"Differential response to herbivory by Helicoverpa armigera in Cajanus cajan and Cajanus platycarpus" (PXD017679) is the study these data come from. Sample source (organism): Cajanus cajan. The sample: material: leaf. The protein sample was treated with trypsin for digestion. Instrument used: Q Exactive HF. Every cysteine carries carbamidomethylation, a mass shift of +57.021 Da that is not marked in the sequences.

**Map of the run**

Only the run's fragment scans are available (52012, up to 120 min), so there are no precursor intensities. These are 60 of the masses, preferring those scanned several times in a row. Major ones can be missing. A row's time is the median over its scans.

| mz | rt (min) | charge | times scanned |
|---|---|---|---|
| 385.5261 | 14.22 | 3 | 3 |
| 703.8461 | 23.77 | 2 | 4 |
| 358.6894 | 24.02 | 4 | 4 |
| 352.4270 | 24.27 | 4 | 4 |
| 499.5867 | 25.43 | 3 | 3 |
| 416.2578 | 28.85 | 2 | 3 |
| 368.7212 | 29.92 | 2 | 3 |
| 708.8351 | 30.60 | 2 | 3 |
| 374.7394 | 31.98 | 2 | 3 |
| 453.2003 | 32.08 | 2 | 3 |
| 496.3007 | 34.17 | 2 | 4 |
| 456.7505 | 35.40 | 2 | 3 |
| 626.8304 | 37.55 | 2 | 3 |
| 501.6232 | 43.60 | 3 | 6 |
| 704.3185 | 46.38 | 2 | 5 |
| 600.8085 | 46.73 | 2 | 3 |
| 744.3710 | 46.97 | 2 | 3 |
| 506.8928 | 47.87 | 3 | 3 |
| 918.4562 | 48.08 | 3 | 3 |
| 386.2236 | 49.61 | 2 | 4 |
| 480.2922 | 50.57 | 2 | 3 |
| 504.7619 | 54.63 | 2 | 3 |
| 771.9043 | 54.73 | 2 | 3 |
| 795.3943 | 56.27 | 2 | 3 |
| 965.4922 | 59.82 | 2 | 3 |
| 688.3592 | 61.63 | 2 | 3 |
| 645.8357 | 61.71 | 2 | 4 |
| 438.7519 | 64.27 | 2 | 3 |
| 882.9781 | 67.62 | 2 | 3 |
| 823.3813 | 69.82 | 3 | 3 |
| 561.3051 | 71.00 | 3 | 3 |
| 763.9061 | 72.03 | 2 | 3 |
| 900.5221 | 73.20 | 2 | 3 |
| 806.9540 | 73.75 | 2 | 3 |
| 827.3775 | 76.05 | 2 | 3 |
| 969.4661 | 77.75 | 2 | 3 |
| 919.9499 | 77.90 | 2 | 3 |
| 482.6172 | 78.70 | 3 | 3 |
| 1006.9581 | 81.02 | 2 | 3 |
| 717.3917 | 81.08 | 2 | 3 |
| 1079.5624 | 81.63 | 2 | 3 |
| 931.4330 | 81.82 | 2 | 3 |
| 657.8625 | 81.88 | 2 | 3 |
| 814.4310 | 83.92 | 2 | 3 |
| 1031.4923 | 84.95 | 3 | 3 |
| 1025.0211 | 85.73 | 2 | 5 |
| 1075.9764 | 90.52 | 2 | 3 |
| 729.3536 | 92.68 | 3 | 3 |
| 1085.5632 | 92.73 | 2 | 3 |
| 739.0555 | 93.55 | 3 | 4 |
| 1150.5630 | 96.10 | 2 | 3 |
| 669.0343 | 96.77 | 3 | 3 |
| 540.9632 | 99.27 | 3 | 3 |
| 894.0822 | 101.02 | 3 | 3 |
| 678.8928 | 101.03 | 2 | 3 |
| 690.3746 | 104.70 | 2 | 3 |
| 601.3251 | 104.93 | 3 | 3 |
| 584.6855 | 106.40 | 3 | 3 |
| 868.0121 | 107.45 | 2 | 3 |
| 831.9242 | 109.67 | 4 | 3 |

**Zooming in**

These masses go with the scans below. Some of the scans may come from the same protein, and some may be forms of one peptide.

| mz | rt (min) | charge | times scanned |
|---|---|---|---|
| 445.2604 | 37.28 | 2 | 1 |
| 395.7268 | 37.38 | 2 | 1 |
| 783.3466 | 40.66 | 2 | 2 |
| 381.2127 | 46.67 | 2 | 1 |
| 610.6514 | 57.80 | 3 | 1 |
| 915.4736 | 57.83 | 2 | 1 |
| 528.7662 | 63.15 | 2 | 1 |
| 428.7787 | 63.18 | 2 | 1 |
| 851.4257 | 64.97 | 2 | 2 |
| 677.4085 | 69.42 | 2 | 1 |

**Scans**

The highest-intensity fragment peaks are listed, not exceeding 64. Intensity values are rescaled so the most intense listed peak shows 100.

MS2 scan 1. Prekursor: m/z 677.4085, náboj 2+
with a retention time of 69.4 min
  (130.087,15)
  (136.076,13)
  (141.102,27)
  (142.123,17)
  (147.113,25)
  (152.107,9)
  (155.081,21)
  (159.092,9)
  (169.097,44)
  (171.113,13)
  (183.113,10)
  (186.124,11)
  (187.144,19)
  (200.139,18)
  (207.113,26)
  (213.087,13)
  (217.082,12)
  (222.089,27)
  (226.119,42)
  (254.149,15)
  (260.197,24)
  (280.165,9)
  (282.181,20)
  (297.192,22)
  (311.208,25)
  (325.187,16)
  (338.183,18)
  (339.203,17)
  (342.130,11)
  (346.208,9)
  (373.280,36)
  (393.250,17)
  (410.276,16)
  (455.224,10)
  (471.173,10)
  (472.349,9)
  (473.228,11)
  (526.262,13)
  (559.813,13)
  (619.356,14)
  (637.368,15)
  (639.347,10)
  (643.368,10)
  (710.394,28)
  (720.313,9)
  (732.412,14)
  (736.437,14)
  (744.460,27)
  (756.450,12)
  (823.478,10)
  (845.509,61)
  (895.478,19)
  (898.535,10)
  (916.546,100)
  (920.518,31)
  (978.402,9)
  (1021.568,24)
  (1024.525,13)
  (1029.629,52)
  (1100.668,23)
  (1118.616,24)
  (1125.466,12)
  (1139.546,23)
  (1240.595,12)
Shortlist:
- VGPALATGNTVILK | 0.99
From: aldehyde dehydrogenase (NAD(+)) (KK1_046552, A0A151QQW4)
Interpreted peaks:
| m/z | ion |
|---|---|
| 916.546 | y9 |
| 845.509 | y8 |
| 1029.629 | y10 |
| 226.119 | int GPA |
| 373.280 | y3 |
| 744.460 | y7 |
| 147.113 | y1 |
| 260.197 | y2 |
| 1100.668 | y11 |
| 297.192 | a4 |
| 282.181 | int PAL |
| 339.203 | int GPAL |
| 325.187 | b4 |
| 130.087 | y1-NH3 |
| 254.149 | b3 |
| 619.356 | y13-NH3 2+ |
| 898.535 | y9-H2O |
| 472.349 | y4 |
Likely also present: LTDEYTEELLK, charge 2, m/z 677.34; its peaks: y6 732.412, y7 895.478, y8 1024.525, y9 1139.546, y10 1240.595

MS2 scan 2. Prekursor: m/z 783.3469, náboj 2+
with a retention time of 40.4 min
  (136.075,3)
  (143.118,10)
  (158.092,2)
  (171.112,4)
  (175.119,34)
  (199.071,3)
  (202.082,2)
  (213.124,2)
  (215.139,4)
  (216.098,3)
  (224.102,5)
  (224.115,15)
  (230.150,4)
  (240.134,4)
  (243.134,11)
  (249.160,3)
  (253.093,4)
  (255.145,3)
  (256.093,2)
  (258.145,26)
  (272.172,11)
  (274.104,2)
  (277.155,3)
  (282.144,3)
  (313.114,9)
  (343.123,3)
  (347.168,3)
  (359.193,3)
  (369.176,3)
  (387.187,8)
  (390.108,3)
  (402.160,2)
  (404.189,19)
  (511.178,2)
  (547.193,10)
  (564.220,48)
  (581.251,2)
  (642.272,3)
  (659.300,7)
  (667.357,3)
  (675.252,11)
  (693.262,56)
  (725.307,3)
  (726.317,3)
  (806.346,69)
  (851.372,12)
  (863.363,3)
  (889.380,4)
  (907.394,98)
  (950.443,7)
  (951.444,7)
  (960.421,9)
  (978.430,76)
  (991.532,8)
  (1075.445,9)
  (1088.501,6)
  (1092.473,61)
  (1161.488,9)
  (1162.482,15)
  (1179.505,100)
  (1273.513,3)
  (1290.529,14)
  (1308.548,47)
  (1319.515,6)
Shortlist:
- SGIESNATLECGGDR | 0.99
From: aldehyde dehydrogenase (NAD(+)) (KK1_046552, A0A151QQW4)
Interpreted peaks:
| m/z | ion |
|---|---|
| 1179.505 | y11 |
| 907.394 | y8 |
| 978.430 | y9 |
| 806.346 | y7 |
| 1092.473 | y10 |
| 693.262 | y6 |
| 564.220 | y5 |
| 1308.548 | y12 |
| 175.119 | y1 |
| 258.145 | b3 |
| 404.189 | y4 |
| 1290.529 | y12-H2O |
| 243.134 | int IE |
| 675.252 | y6-H2O |
| 547.193 | y5-NH3 |
| 143.118 | int GI-CO |
| 1161.488 | y11-H2O |
| 1075.445 | y10-NH3 |
| 960.421 | y9-H2O |
| 387.187 | b4 |
| 659.300 | b7 |
| 240.134 | b3-H2O |
| 215.139 | int TL |
| 889.380 | y8-H2O |
| 171.112 | int GI |
| 230.150 | a3 |
| 369.176 | b4-H2O |
| 390.108 | int CGGD |
| 359.193 | a4 |
| 347.168 | y3 |
| 642.272 | b7-NH3 |
| 202.082 | int SN |
| 158.092 | y1-NH3 |
| 402.160 | int ESNA |
| 581.251 | y11-H2O 2+ |

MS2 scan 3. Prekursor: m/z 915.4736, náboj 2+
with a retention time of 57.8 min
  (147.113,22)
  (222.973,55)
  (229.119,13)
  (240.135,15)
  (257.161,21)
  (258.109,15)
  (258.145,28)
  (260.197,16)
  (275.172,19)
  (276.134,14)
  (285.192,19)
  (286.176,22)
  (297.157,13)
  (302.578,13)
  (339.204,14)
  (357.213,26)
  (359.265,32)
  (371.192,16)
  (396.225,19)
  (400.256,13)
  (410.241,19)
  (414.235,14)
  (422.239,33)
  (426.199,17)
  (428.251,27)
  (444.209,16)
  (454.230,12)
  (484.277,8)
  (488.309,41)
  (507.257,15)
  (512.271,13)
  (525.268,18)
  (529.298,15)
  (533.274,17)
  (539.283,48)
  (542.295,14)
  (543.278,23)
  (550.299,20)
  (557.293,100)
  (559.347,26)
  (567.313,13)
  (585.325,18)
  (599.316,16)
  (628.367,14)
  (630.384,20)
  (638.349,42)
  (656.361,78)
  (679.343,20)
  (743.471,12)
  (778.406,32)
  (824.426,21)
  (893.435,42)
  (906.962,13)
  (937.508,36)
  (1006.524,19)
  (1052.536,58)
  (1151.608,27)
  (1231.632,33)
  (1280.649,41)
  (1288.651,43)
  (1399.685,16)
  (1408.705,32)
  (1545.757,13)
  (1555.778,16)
Shortlist:
- KGVEQGPQIDVEQFQK | 0.99
From: aldehyde dehydrogenase (NAD(+)) (KK1_046552, A0A151QQW4)
Interpreted peaks:
| m/z | ion |
|---|---|
| 1052.536 | b10 |
| 1288.651 | y11 |
| 893.435 | y7 |
| 1280.649 | b12 |
| 937.508 | b9 |
| 422.239 | y3 |
| 1231.632 | y10 |
| 778.406 | y6 |
| 1408.705 | b13 |
| 258.145 | y2-NH3 |
| 1151.608 | b11 |
| 147.113 | y1 |
| 257.161 | y2-H2O |
| 824.426 | b8 |
| 550.299 | y4 |
| 679.343 | y5 |
| 285.192 | b3 |
| 275.172 | y2 |
| 396.225 | b4-H2O |
| 1006.524 | y8 |
| 525.268 | b5-NH3 |
| 533.274 | y4-NH3 |
| 1399.685 | y12-NH3 |
| 1555.778 | b14 |
| 599.316 | b6 |
| 258.109 | int EQ |
| 414.235 | b4 |
| 276.134 | int QF |
| 339.204 | int PQI |
| 542.295 | b5 |
| 906.962 | prec-NH3 2+ |
| 229.119 | int VE |
| 1545.757 | y13 |
| 454.230 | int PQID |

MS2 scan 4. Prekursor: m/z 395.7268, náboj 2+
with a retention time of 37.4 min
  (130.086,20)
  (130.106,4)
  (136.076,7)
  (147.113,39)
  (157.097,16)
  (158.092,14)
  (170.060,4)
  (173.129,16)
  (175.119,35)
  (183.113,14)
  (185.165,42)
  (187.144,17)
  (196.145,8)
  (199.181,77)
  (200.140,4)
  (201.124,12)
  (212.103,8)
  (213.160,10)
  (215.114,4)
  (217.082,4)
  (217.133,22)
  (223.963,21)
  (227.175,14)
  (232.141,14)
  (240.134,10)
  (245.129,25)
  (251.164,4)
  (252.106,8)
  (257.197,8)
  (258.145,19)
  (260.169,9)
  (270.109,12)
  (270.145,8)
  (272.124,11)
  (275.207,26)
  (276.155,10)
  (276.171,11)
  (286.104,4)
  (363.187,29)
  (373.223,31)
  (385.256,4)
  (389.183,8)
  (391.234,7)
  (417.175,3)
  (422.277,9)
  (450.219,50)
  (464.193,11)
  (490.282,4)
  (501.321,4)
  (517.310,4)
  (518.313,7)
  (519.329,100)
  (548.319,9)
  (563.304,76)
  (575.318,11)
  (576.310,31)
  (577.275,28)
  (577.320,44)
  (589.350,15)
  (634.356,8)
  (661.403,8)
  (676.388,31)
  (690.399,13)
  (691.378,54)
Shortlist:
- VGDPFKK | 0.99
From: aldehyde dehydrogenase (NAD(+)) (KK1_046552, A0A151QQW4)
Interpreted peaks:
| m/z | ion |
|---|---|
| 519.329 | y4 |
| 691.378 | y6 |
| 147.113 | y1 |
| 373.223 | int PFK |
| 275.207 | y2 |
| 130.086 | y1-NH3 |
| 157.097 | b2 |
| 270.109 | int GDP |
| 272.124 | b3 |
| 422.277 | y3 |
| 260.169 | y4 2+ |
| 634.356 | y5 |
| 257.197 | y2-H2O |
| 501.321 | y4-H2O |
| 417.175 | int GDPF |

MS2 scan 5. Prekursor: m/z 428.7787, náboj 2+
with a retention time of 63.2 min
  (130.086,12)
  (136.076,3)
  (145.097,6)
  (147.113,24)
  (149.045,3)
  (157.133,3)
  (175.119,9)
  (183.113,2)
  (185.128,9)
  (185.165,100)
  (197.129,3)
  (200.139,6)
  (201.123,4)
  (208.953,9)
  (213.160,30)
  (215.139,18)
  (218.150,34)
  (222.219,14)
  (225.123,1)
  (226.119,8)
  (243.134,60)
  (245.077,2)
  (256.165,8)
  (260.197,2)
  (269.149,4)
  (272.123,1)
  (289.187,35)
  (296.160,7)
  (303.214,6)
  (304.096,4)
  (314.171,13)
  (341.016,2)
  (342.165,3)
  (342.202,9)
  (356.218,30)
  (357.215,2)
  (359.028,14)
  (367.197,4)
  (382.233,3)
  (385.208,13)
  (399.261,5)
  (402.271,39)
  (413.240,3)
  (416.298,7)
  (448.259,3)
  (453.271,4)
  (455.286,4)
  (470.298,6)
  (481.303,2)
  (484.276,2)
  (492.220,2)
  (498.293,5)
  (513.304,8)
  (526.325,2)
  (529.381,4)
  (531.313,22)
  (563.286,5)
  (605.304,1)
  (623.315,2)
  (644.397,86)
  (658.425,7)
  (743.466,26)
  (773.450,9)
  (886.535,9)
Shortlist:
- IVLELAAK | 0.99
From: aldehyde dehydrogenase (NAD(+)) (KK1_046552, A0A151QQW4)
Interpreted peaks:
| m/z | ion |
|---|---|
| 185.165 | a2 |
| 644.397 | y6 |
| 243.134 | int LE |
| 402.271 | y4 |
| 289.187 | y3 |
| 218.150 | y2 |
| 356.218 | int LEL |
| 213.160 | b2 |
| 743.466 | y7 |
| 147.113 | y1 |
| 531.313 | y5 |
| 215.139 | int LE-CO |
| 385.208 | int ELAA |
| 314.171 | int ELA |
| 130.086 | y1-NH3 |
| 185.128 | int LA |
| 342.202 | int VLE |
| 256.165 | int LAA |
| 513.304 | y5-H2O |
| 296.160 | int ELA-H2O |
| 200.139 | y2-H2O |
| 201.123 | y2-NH3 |
| 455.286 | b4 |
| 157.133 | int LA-CO |
| 225.123 | int LE-H2O |

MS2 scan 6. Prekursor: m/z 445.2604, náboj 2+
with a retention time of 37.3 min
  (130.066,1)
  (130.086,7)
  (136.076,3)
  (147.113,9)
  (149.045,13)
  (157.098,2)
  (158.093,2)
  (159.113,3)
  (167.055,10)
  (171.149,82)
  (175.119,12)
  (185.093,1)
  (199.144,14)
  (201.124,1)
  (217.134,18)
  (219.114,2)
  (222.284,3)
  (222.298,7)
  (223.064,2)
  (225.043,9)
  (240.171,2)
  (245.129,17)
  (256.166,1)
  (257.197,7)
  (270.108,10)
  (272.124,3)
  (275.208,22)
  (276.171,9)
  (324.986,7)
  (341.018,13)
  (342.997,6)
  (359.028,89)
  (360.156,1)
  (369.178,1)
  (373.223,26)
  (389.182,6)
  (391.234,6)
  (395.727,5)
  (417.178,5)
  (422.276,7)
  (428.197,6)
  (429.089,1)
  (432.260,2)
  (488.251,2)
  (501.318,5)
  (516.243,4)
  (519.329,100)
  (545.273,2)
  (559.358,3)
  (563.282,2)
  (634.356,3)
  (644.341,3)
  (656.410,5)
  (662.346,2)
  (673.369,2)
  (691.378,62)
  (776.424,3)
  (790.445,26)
Compared with scan 4, this peptide measures about 99.07 Da heavier. Recurring here: scan 4's y1, y2, y3, y4, y5 and y6. Shifted by that mass: scan 4's b2 to 256.166 (b3 here).
Shortlist:
- VVGDPFKK | 0.99
From: aldehyde dehydrogenase (NAD(+)) (KK1_046552, A0A151QQW4)
Interpreted peaks:
| m/z | ion |
|---|---|
| 519.329 | y4 |
| 171.149 | a2 |
| 691.378 | y6 |
| 790.445 | y7 |
| 373.223 | int PFK |
| 275.208 | y2 |
| 217.134 | int PF-CO |
| 245.129 | int PF |
| 199.144 | b2 |
| 270.108 | int GDP |
| 147.113 | y1 |
| 276.171 | int FK |
| 422.276 | y3 |
| 130.086 | y1-NH3 |
| 257.197 | y2-H2O |
| 417.178 | int GDPF |
| 395.727 | y7 2+ |
| 501.318 | y4-H2O |
| 634.356 | y5 |
| 272.124 | int VGD |
| 488.251 | int DPFK |
| 157.098 | int VG |
| 673.369 | y6-H2O |
| 256.166 | b3 |
| 360.156 | int DPF |
| 369.178 | int VGDP |

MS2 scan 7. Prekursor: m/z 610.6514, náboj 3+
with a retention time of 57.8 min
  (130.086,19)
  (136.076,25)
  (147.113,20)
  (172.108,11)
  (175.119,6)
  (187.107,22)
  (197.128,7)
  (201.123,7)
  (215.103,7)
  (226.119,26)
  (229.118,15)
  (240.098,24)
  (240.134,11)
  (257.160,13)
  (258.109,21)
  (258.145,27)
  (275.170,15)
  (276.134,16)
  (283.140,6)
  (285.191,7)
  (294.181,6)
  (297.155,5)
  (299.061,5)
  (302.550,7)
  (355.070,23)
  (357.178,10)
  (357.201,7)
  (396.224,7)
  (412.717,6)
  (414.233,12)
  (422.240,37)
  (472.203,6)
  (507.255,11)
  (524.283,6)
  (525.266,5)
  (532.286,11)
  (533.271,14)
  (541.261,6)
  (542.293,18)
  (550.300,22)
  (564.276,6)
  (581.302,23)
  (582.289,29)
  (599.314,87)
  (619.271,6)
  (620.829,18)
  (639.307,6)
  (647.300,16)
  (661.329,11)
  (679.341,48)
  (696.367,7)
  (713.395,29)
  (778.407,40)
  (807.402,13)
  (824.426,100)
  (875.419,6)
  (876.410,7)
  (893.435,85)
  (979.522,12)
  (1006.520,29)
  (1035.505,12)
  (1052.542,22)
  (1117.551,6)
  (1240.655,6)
The same neutral mass as scan 3, at another charge and at about the same time. The peaks in common include scan 3's y1, y2, y3, y4, y5, y6, y7 and y8.
Shortlist:
- KGVEQGPQIDVEQFQK | 0.99
From: aldehyde dehydrogenase (NAD(+)) (KK1_046552, A0A151QQW4)
Interpreted peaks:
| m/z | ion |
|---|---|
| 824.426 | b8 |
| 599.314 | b6 |
| 893.435 | y7 |
| 679.341 | y5 |
| 778.407 | y6 |
| 422.240 | y3 |
| 582.289 | b6-NH3 |
| 1006.520 | y8 |
| 258.145 | y2-NH3 |
| 226.119 | int PQ |
| 240.098 | int EQ-H2O |
| 581.302 | b6-H2O |
| 1052.542 | b10 |
| 187.107 | int DV-CO |
| 550.300 | y4 |
| 258.109 | int EQ |
| 147.113 | y1 |
| 130.086 | y1-NH3 |
| 542.293 | b5 |
| 276.134 | int QF |
| 229.118 | int VE |
| 275.170 | y2 |
| 533.271 | y4-NH3 |
| 807.402 | b8-NH3 |
| 257.160 | y2-H2O |
| 414.233 | b4 |
| 1035.505 | b10-NH3 |
| 532.286 | y4-H2O |
| 661.329 | y5-H2O |
| 357.178 | int VEQ |
| 876.410 | y7-NH3 |
| 215.103 | int DV |
| 396.224 | b4-H2O |
| 696.367 | b7 |
| 285.191 | b3 |
| 201.123 | int VE-CO |
| 524.283 | b5-H2O |
| 472.203 | int DVEQ |
| 1117.551 | y9-NH3 |
| 283.140 | int QGP |
| 875.419 | y7-H2O |
| 412.717 | b8 2+ |
| 525.266 | b5-NH3 |

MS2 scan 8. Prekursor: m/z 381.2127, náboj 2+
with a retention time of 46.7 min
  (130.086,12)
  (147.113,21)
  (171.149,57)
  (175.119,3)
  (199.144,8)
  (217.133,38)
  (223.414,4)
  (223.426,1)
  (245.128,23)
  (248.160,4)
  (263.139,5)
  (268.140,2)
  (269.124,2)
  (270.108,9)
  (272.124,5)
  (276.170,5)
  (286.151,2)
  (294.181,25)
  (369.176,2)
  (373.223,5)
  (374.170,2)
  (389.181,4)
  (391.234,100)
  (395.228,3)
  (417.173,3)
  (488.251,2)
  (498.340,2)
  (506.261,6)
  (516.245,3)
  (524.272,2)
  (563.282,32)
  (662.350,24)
Compared with scan 6, this peptide measures about 128.10 Da lighter. The peaks in common include that scan's b2 and y1. Moved by the same mass: scan 6's y3 to 294.181 (y2 here), y4 to 391.234 (y3 here), y5 to 506.261 (y4 here), y6 to 563.282 (y5 here), y7 to 662.350 (y6 here).
Shortlist:
- VVGDPFK | 0.99
From: aldehyde dehydrogenase (NAD(+)) (KK1_046552, A0A151QQW4)
Interpreted peaks:
| m/z | ion |
|---|---|
| 391.234 | y3 |
| 171.149 | a2 |
| 217.133 | int PF-CO |
| 563.282 | y5 |
| 294.181 | y2 |
| 662.350 | y6 |
| 245.128 | int PF |
| 147.113 | y1 |
| 130.086 | y1-NH3 |
| 270.108 | int GDP |
| 199.144 | b2 |
| 506.261 | y4 |
| 373.223 | y3-H2O |
| 272.124 | int VGD |
| 276.170 | y2-H2O |
| 417.173 | int GDPF |
| 369.176 | int VGDP |
| 488.251 | y4-H2O |

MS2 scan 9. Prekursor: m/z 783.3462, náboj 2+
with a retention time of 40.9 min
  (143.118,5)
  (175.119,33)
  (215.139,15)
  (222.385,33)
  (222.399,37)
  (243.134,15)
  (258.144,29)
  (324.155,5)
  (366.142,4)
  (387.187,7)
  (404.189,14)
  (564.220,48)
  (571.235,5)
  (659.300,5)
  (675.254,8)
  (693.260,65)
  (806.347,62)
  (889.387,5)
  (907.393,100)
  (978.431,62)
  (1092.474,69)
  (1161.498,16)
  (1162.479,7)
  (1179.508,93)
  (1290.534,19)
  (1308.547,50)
Same precursor as scan 2. Recurring here: that scan's y5, y6, y7, y8, y9, y10, y11 and y12.
Shortlist:
- SGIESNATLECGGDR | 0.99
From: aldehyde dehydrogenase (NAD(+)) (KK1_046552, A0A151QQW4)
Interpreted peaks:
| m/z | ion |
|---|---|
| 907.393 | y8 |
| 1179.508 | y11 |
| 1092.474 | y10 |
| 693.260 | y6 |
| 806.347 | y7 |
| 978.431 | y9 |
| 1308.547 | y12 |
| 564.220 | y5 |
| 175.119 | y1 |
| 258.144 | b3 |
| 1290.534 | y12-H2O |
| 1161.498 | y11-H2O |
| 243.134 | int IE |
| 215.139 | int TL |
| 404.189 | y4 |
| 675.254 | y6-H2O |
| 387.187 | b4 |
| 1162.479 | y11-NH3 |
| 889.387 | y8-H2O |
| 659.300 | b7 |
| 571.235 | b6-NH3 |

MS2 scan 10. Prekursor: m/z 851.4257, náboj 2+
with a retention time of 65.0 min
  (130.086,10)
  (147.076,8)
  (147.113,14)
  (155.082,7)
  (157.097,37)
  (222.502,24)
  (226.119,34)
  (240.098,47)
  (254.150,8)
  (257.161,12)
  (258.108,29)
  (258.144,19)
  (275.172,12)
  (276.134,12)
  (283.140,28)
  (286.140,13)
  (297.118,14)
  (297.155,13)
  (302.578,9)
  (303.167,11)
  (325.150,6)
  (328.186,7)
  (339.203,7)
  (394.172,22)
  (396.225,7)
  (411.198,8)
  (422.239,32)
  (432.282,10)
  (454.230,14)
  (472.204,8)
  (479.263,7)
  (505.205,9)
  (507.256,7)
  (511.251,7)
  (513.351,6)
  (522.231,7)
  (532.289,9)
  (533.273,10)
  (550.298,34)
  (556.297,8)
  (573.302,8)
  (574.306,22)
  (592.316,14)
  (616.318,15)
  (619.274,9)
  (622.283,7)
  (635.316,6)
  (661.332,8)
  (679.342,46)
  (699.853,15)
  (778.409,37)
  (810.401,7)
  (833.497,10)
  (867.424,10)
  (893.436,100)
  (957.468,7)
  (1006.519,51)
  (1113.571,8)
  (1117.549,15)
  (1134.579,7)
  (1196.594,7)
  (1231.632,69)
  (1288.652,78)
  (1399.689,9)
Compared with scan 7, the neutral mass is about 128.10 Da lighter. Recurring here: scan 7's y1, y2, y3, y4, y5, y6, y7 and y8. Moved by the same mass: scan 7's b3 to 157.097 (b2 here), b4 to 286.140 (b3 here).
Shortlist:
- GVEQGPQIDVEQFQK | 0.99
From: aldehyde dehydrogenase (NAD(+)) (KK1_046552, A0A151QQW4)
Interpreted peaks:
| m/z | ion |
|---|---|
| 893.436 | y7 |
| 1288.652 | y11 |
| 1231.632 | y10 |
| 1006.519 | y8 |
| 240.098 | int EQ-H2O |
| 679.342 | y5 |
| 157.097 | b2 |
| 778.409 | y6 |
| 226.119 | int PQ |
| 550.298 | y4 |
| 422.239 | y3 |
| 258.108 | int EQ |
| 283.140 | int QGP |
| 258.144 | a3 |
| 699.853 | y12-H2O 2+ |
| 1117.549 | y9-NH3 |
| 616.318 | y10 2+ |
| 454.230 | int PQID |
| 147.113 | y1 |
| 286.140 | b3 |
| 275.172 | y2 |
| 276.134 | int QF |
| 257.161 | y2-H2O |
| 533.273 | y4-NH3 |
| 130.086 | y1-NH3 |
| 1399.689 | y12-NH3 |
| 532.289 | y4-H2O |
| 472.204 | int DVEQ |
| 411.198 | int QGPQ |
| 661.332 | y5-H2O |
| 155.082 | int GP |
| 328.186 | int IDV |
| 339.203 | int PQI |
| 1134.579 | y9 |
| 396.225 | int GPQI |

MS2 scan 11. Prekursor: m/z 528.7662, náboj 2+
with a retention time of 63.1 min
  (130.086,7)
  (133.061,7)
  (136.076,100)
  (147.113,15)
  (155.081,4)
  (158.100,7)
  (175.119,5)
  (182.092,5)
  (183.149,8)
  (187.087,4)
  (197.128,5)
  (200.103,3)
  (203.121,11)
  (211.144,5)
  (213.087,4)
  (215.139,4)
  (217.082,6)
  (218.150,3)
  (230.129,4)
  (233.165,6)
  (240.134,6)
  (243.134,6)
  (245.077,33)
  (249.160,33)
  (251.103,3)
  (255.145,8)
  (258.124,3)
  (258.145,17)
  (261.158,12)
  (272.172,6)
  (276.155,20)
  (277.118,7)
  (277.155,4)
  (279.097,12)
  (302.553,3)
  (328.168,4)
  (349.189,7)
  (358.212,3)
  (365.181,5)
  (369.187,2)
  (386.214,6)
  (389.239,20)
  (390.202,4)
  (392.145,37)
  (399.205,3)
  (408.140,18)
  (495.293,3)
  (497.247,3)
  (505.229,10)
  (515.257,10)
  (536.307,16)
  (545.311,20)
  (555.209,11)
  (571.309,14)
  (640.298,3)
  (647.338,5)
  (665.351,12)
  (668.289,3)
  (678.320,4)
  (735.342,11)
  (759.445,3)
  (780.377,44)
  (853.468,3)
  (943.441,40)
Shortlist:
- IYDEFLEK | 0.99
From: aldehyde dehydrogenase (NAD(+)) (KK1_046552, A0A151QQW4)
Interpreted peaks:
| m/z | ion |
|---|---|
| 136.076 | immonium Y |
| 780.377 | y6 |
| 943.441 | y7 |
| 392.145 | int DEF |
| 245.077 | int DE |
| 249.160 | a2 |
| 276.155 | y2 |
| 389.239 | y3 |
| 408.140 | int YDE |
| 258.145 | y2-H2O |
| 536.307 | y4 |
| 147.113 | y1 |
| 665.351 | y5 |
| 279.097 | int YD |
| 261.158 | int FL |
| 555.209 | int YDEF |
| 505.229 | int DEFL |
| 277.118 | int EF |
| 130.086 | y1-NH3 |
| 243.134 | int LE |
| 233.165 | int FL-CO |
| 217.082 | int DE-CO |
| 647.338 | y5-H2O |
| 390.202 | int EFL |
| 215.139 | int LE-CO |
| 277.155 | b2 |
| 640.298 | a5 |
| 251.103 | int YD-CO |
| 668.289 | b5 |

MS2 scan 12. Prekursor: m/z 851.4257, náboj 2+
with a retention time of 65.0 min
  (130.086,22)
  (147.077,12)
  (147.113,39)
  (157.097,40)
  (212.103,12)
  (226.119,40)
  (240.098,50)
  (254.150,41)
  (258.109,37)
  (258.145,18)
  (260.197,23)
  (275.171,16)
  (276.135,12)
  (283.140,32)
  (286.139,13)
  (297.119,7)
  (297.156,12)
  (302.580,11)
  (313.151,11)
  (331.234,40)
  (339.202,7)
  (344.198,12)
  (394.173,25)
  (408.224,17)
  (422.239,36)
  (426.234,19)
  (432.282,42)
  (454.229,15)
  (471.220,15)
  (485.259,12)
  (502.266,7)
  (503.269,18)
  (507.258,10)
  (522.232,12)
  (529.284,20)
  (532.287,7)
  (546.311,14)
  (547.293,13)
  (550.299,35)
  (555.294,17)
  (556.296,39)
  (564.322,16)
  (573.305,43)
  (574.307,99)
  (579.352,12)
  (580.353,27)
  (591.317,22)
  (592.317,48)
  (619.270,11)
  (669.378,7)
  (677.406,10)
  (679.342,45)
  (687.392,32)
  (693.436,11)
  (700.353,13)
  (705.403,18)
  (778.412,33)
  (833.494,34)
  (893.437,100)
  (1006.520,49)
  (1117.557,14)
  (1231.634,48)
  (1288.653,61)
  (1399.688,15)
The same precursor as scan 10 and at about the same time. Shared peaks include scan 10's y3, y4, y5, y6, y7, y8, y10 and y11.
Shortlist:
- GVEQGPQIDVEQFQK | 0.99
From: aldehyde dehydrogenase (NAD(+)) (KK1_046552, A0A151QQW4)
Interpreted peaks:
| m/z | ion |
|---|---|
| 893.437 | y7 |
| 1288.653 | y11 |
| 1006.520 | y8 |
| 1231.634 | y10 |
| 679.342 | y5 |
| 157.097 | b2 |
| 147.113 | y1 |
| 422.239 | y3 |
| 550.299 | y4 |
| 778.412 | y6 |
| 283.140 | int QGP |
| 130.086 | y1-NH3 |
| 258.145 | a3 |
| 275.171 | y2 |
| 1399.688 | y12-NH3 |
| 471.220 | b5 |
| 454.229 | int PQID |
| 1117.557 | y9-NH3 |
| 286.139 | b3 |
| 700.353 | y12-NH3 2+ |
| 339.202 | int PQI |
| 532.287 | y4-H2O |

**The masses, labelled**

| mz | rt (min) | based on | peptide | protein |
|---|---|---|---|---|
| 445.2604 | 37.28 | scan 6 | VVGDPFKK | aldehyde dehydrogenase (NAD(+)) (A0A151QQW4) |
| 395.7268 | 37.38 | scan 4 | VGDPFKK | aldehyde dehydrogenase (NAD(+)) (A0A151QQW4) |
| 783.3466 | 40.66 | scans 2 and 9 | SGIESNATLECGGDR | aldehyde dehydrogenase (NAD(+)) (A0A151QQW4) |
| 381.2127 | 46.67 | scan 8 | VVGDPFK | aldehyde dehydrogenase (NAD(+)) (A0A151QQW4) |
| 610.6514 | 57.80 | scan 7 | KGVEQGPQIDVEQFQK | aldehyde dehydrogenase (NAD(+)) (A0A151QQW4) |
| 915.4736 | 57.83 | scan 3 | KGVEQGPQIDVEQFQK | aldehyde dehydrogenase (NAD(+)) (A0A151QQW4) |
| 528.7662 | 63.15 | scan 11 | IYDEFLEK | aldehyde dehydrogenase (NAD(+)) (A0A151QQW4) |
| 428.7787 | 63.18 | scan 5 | IVLELAAK | aldehyde dehydrogenase (NAD(+)) (A0A151QQW4) |
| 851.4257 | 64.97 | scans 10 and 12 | GVEQGPQIDVEQFQK | aldehyde dehydrogenase (NAD(+)) (A0A151QQW4) |
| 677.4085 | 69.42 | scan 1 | VGPALATGNTVILK | aldehyde dehydrogenase (NAD(+)) (A0A151QQW4) |

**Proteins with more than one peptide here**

- Scans 1, 2, 3, 4, 5, 6, 7, 8, 9, 10, 11 and 12: 9 peptides of aldehyde dehydrogenase (NAD(+)) (KK1_046552, A0A151QQW4). These scans cover residues 212-225, 285-292, 347-354, 363-385 and 392-406 of its 534 residues.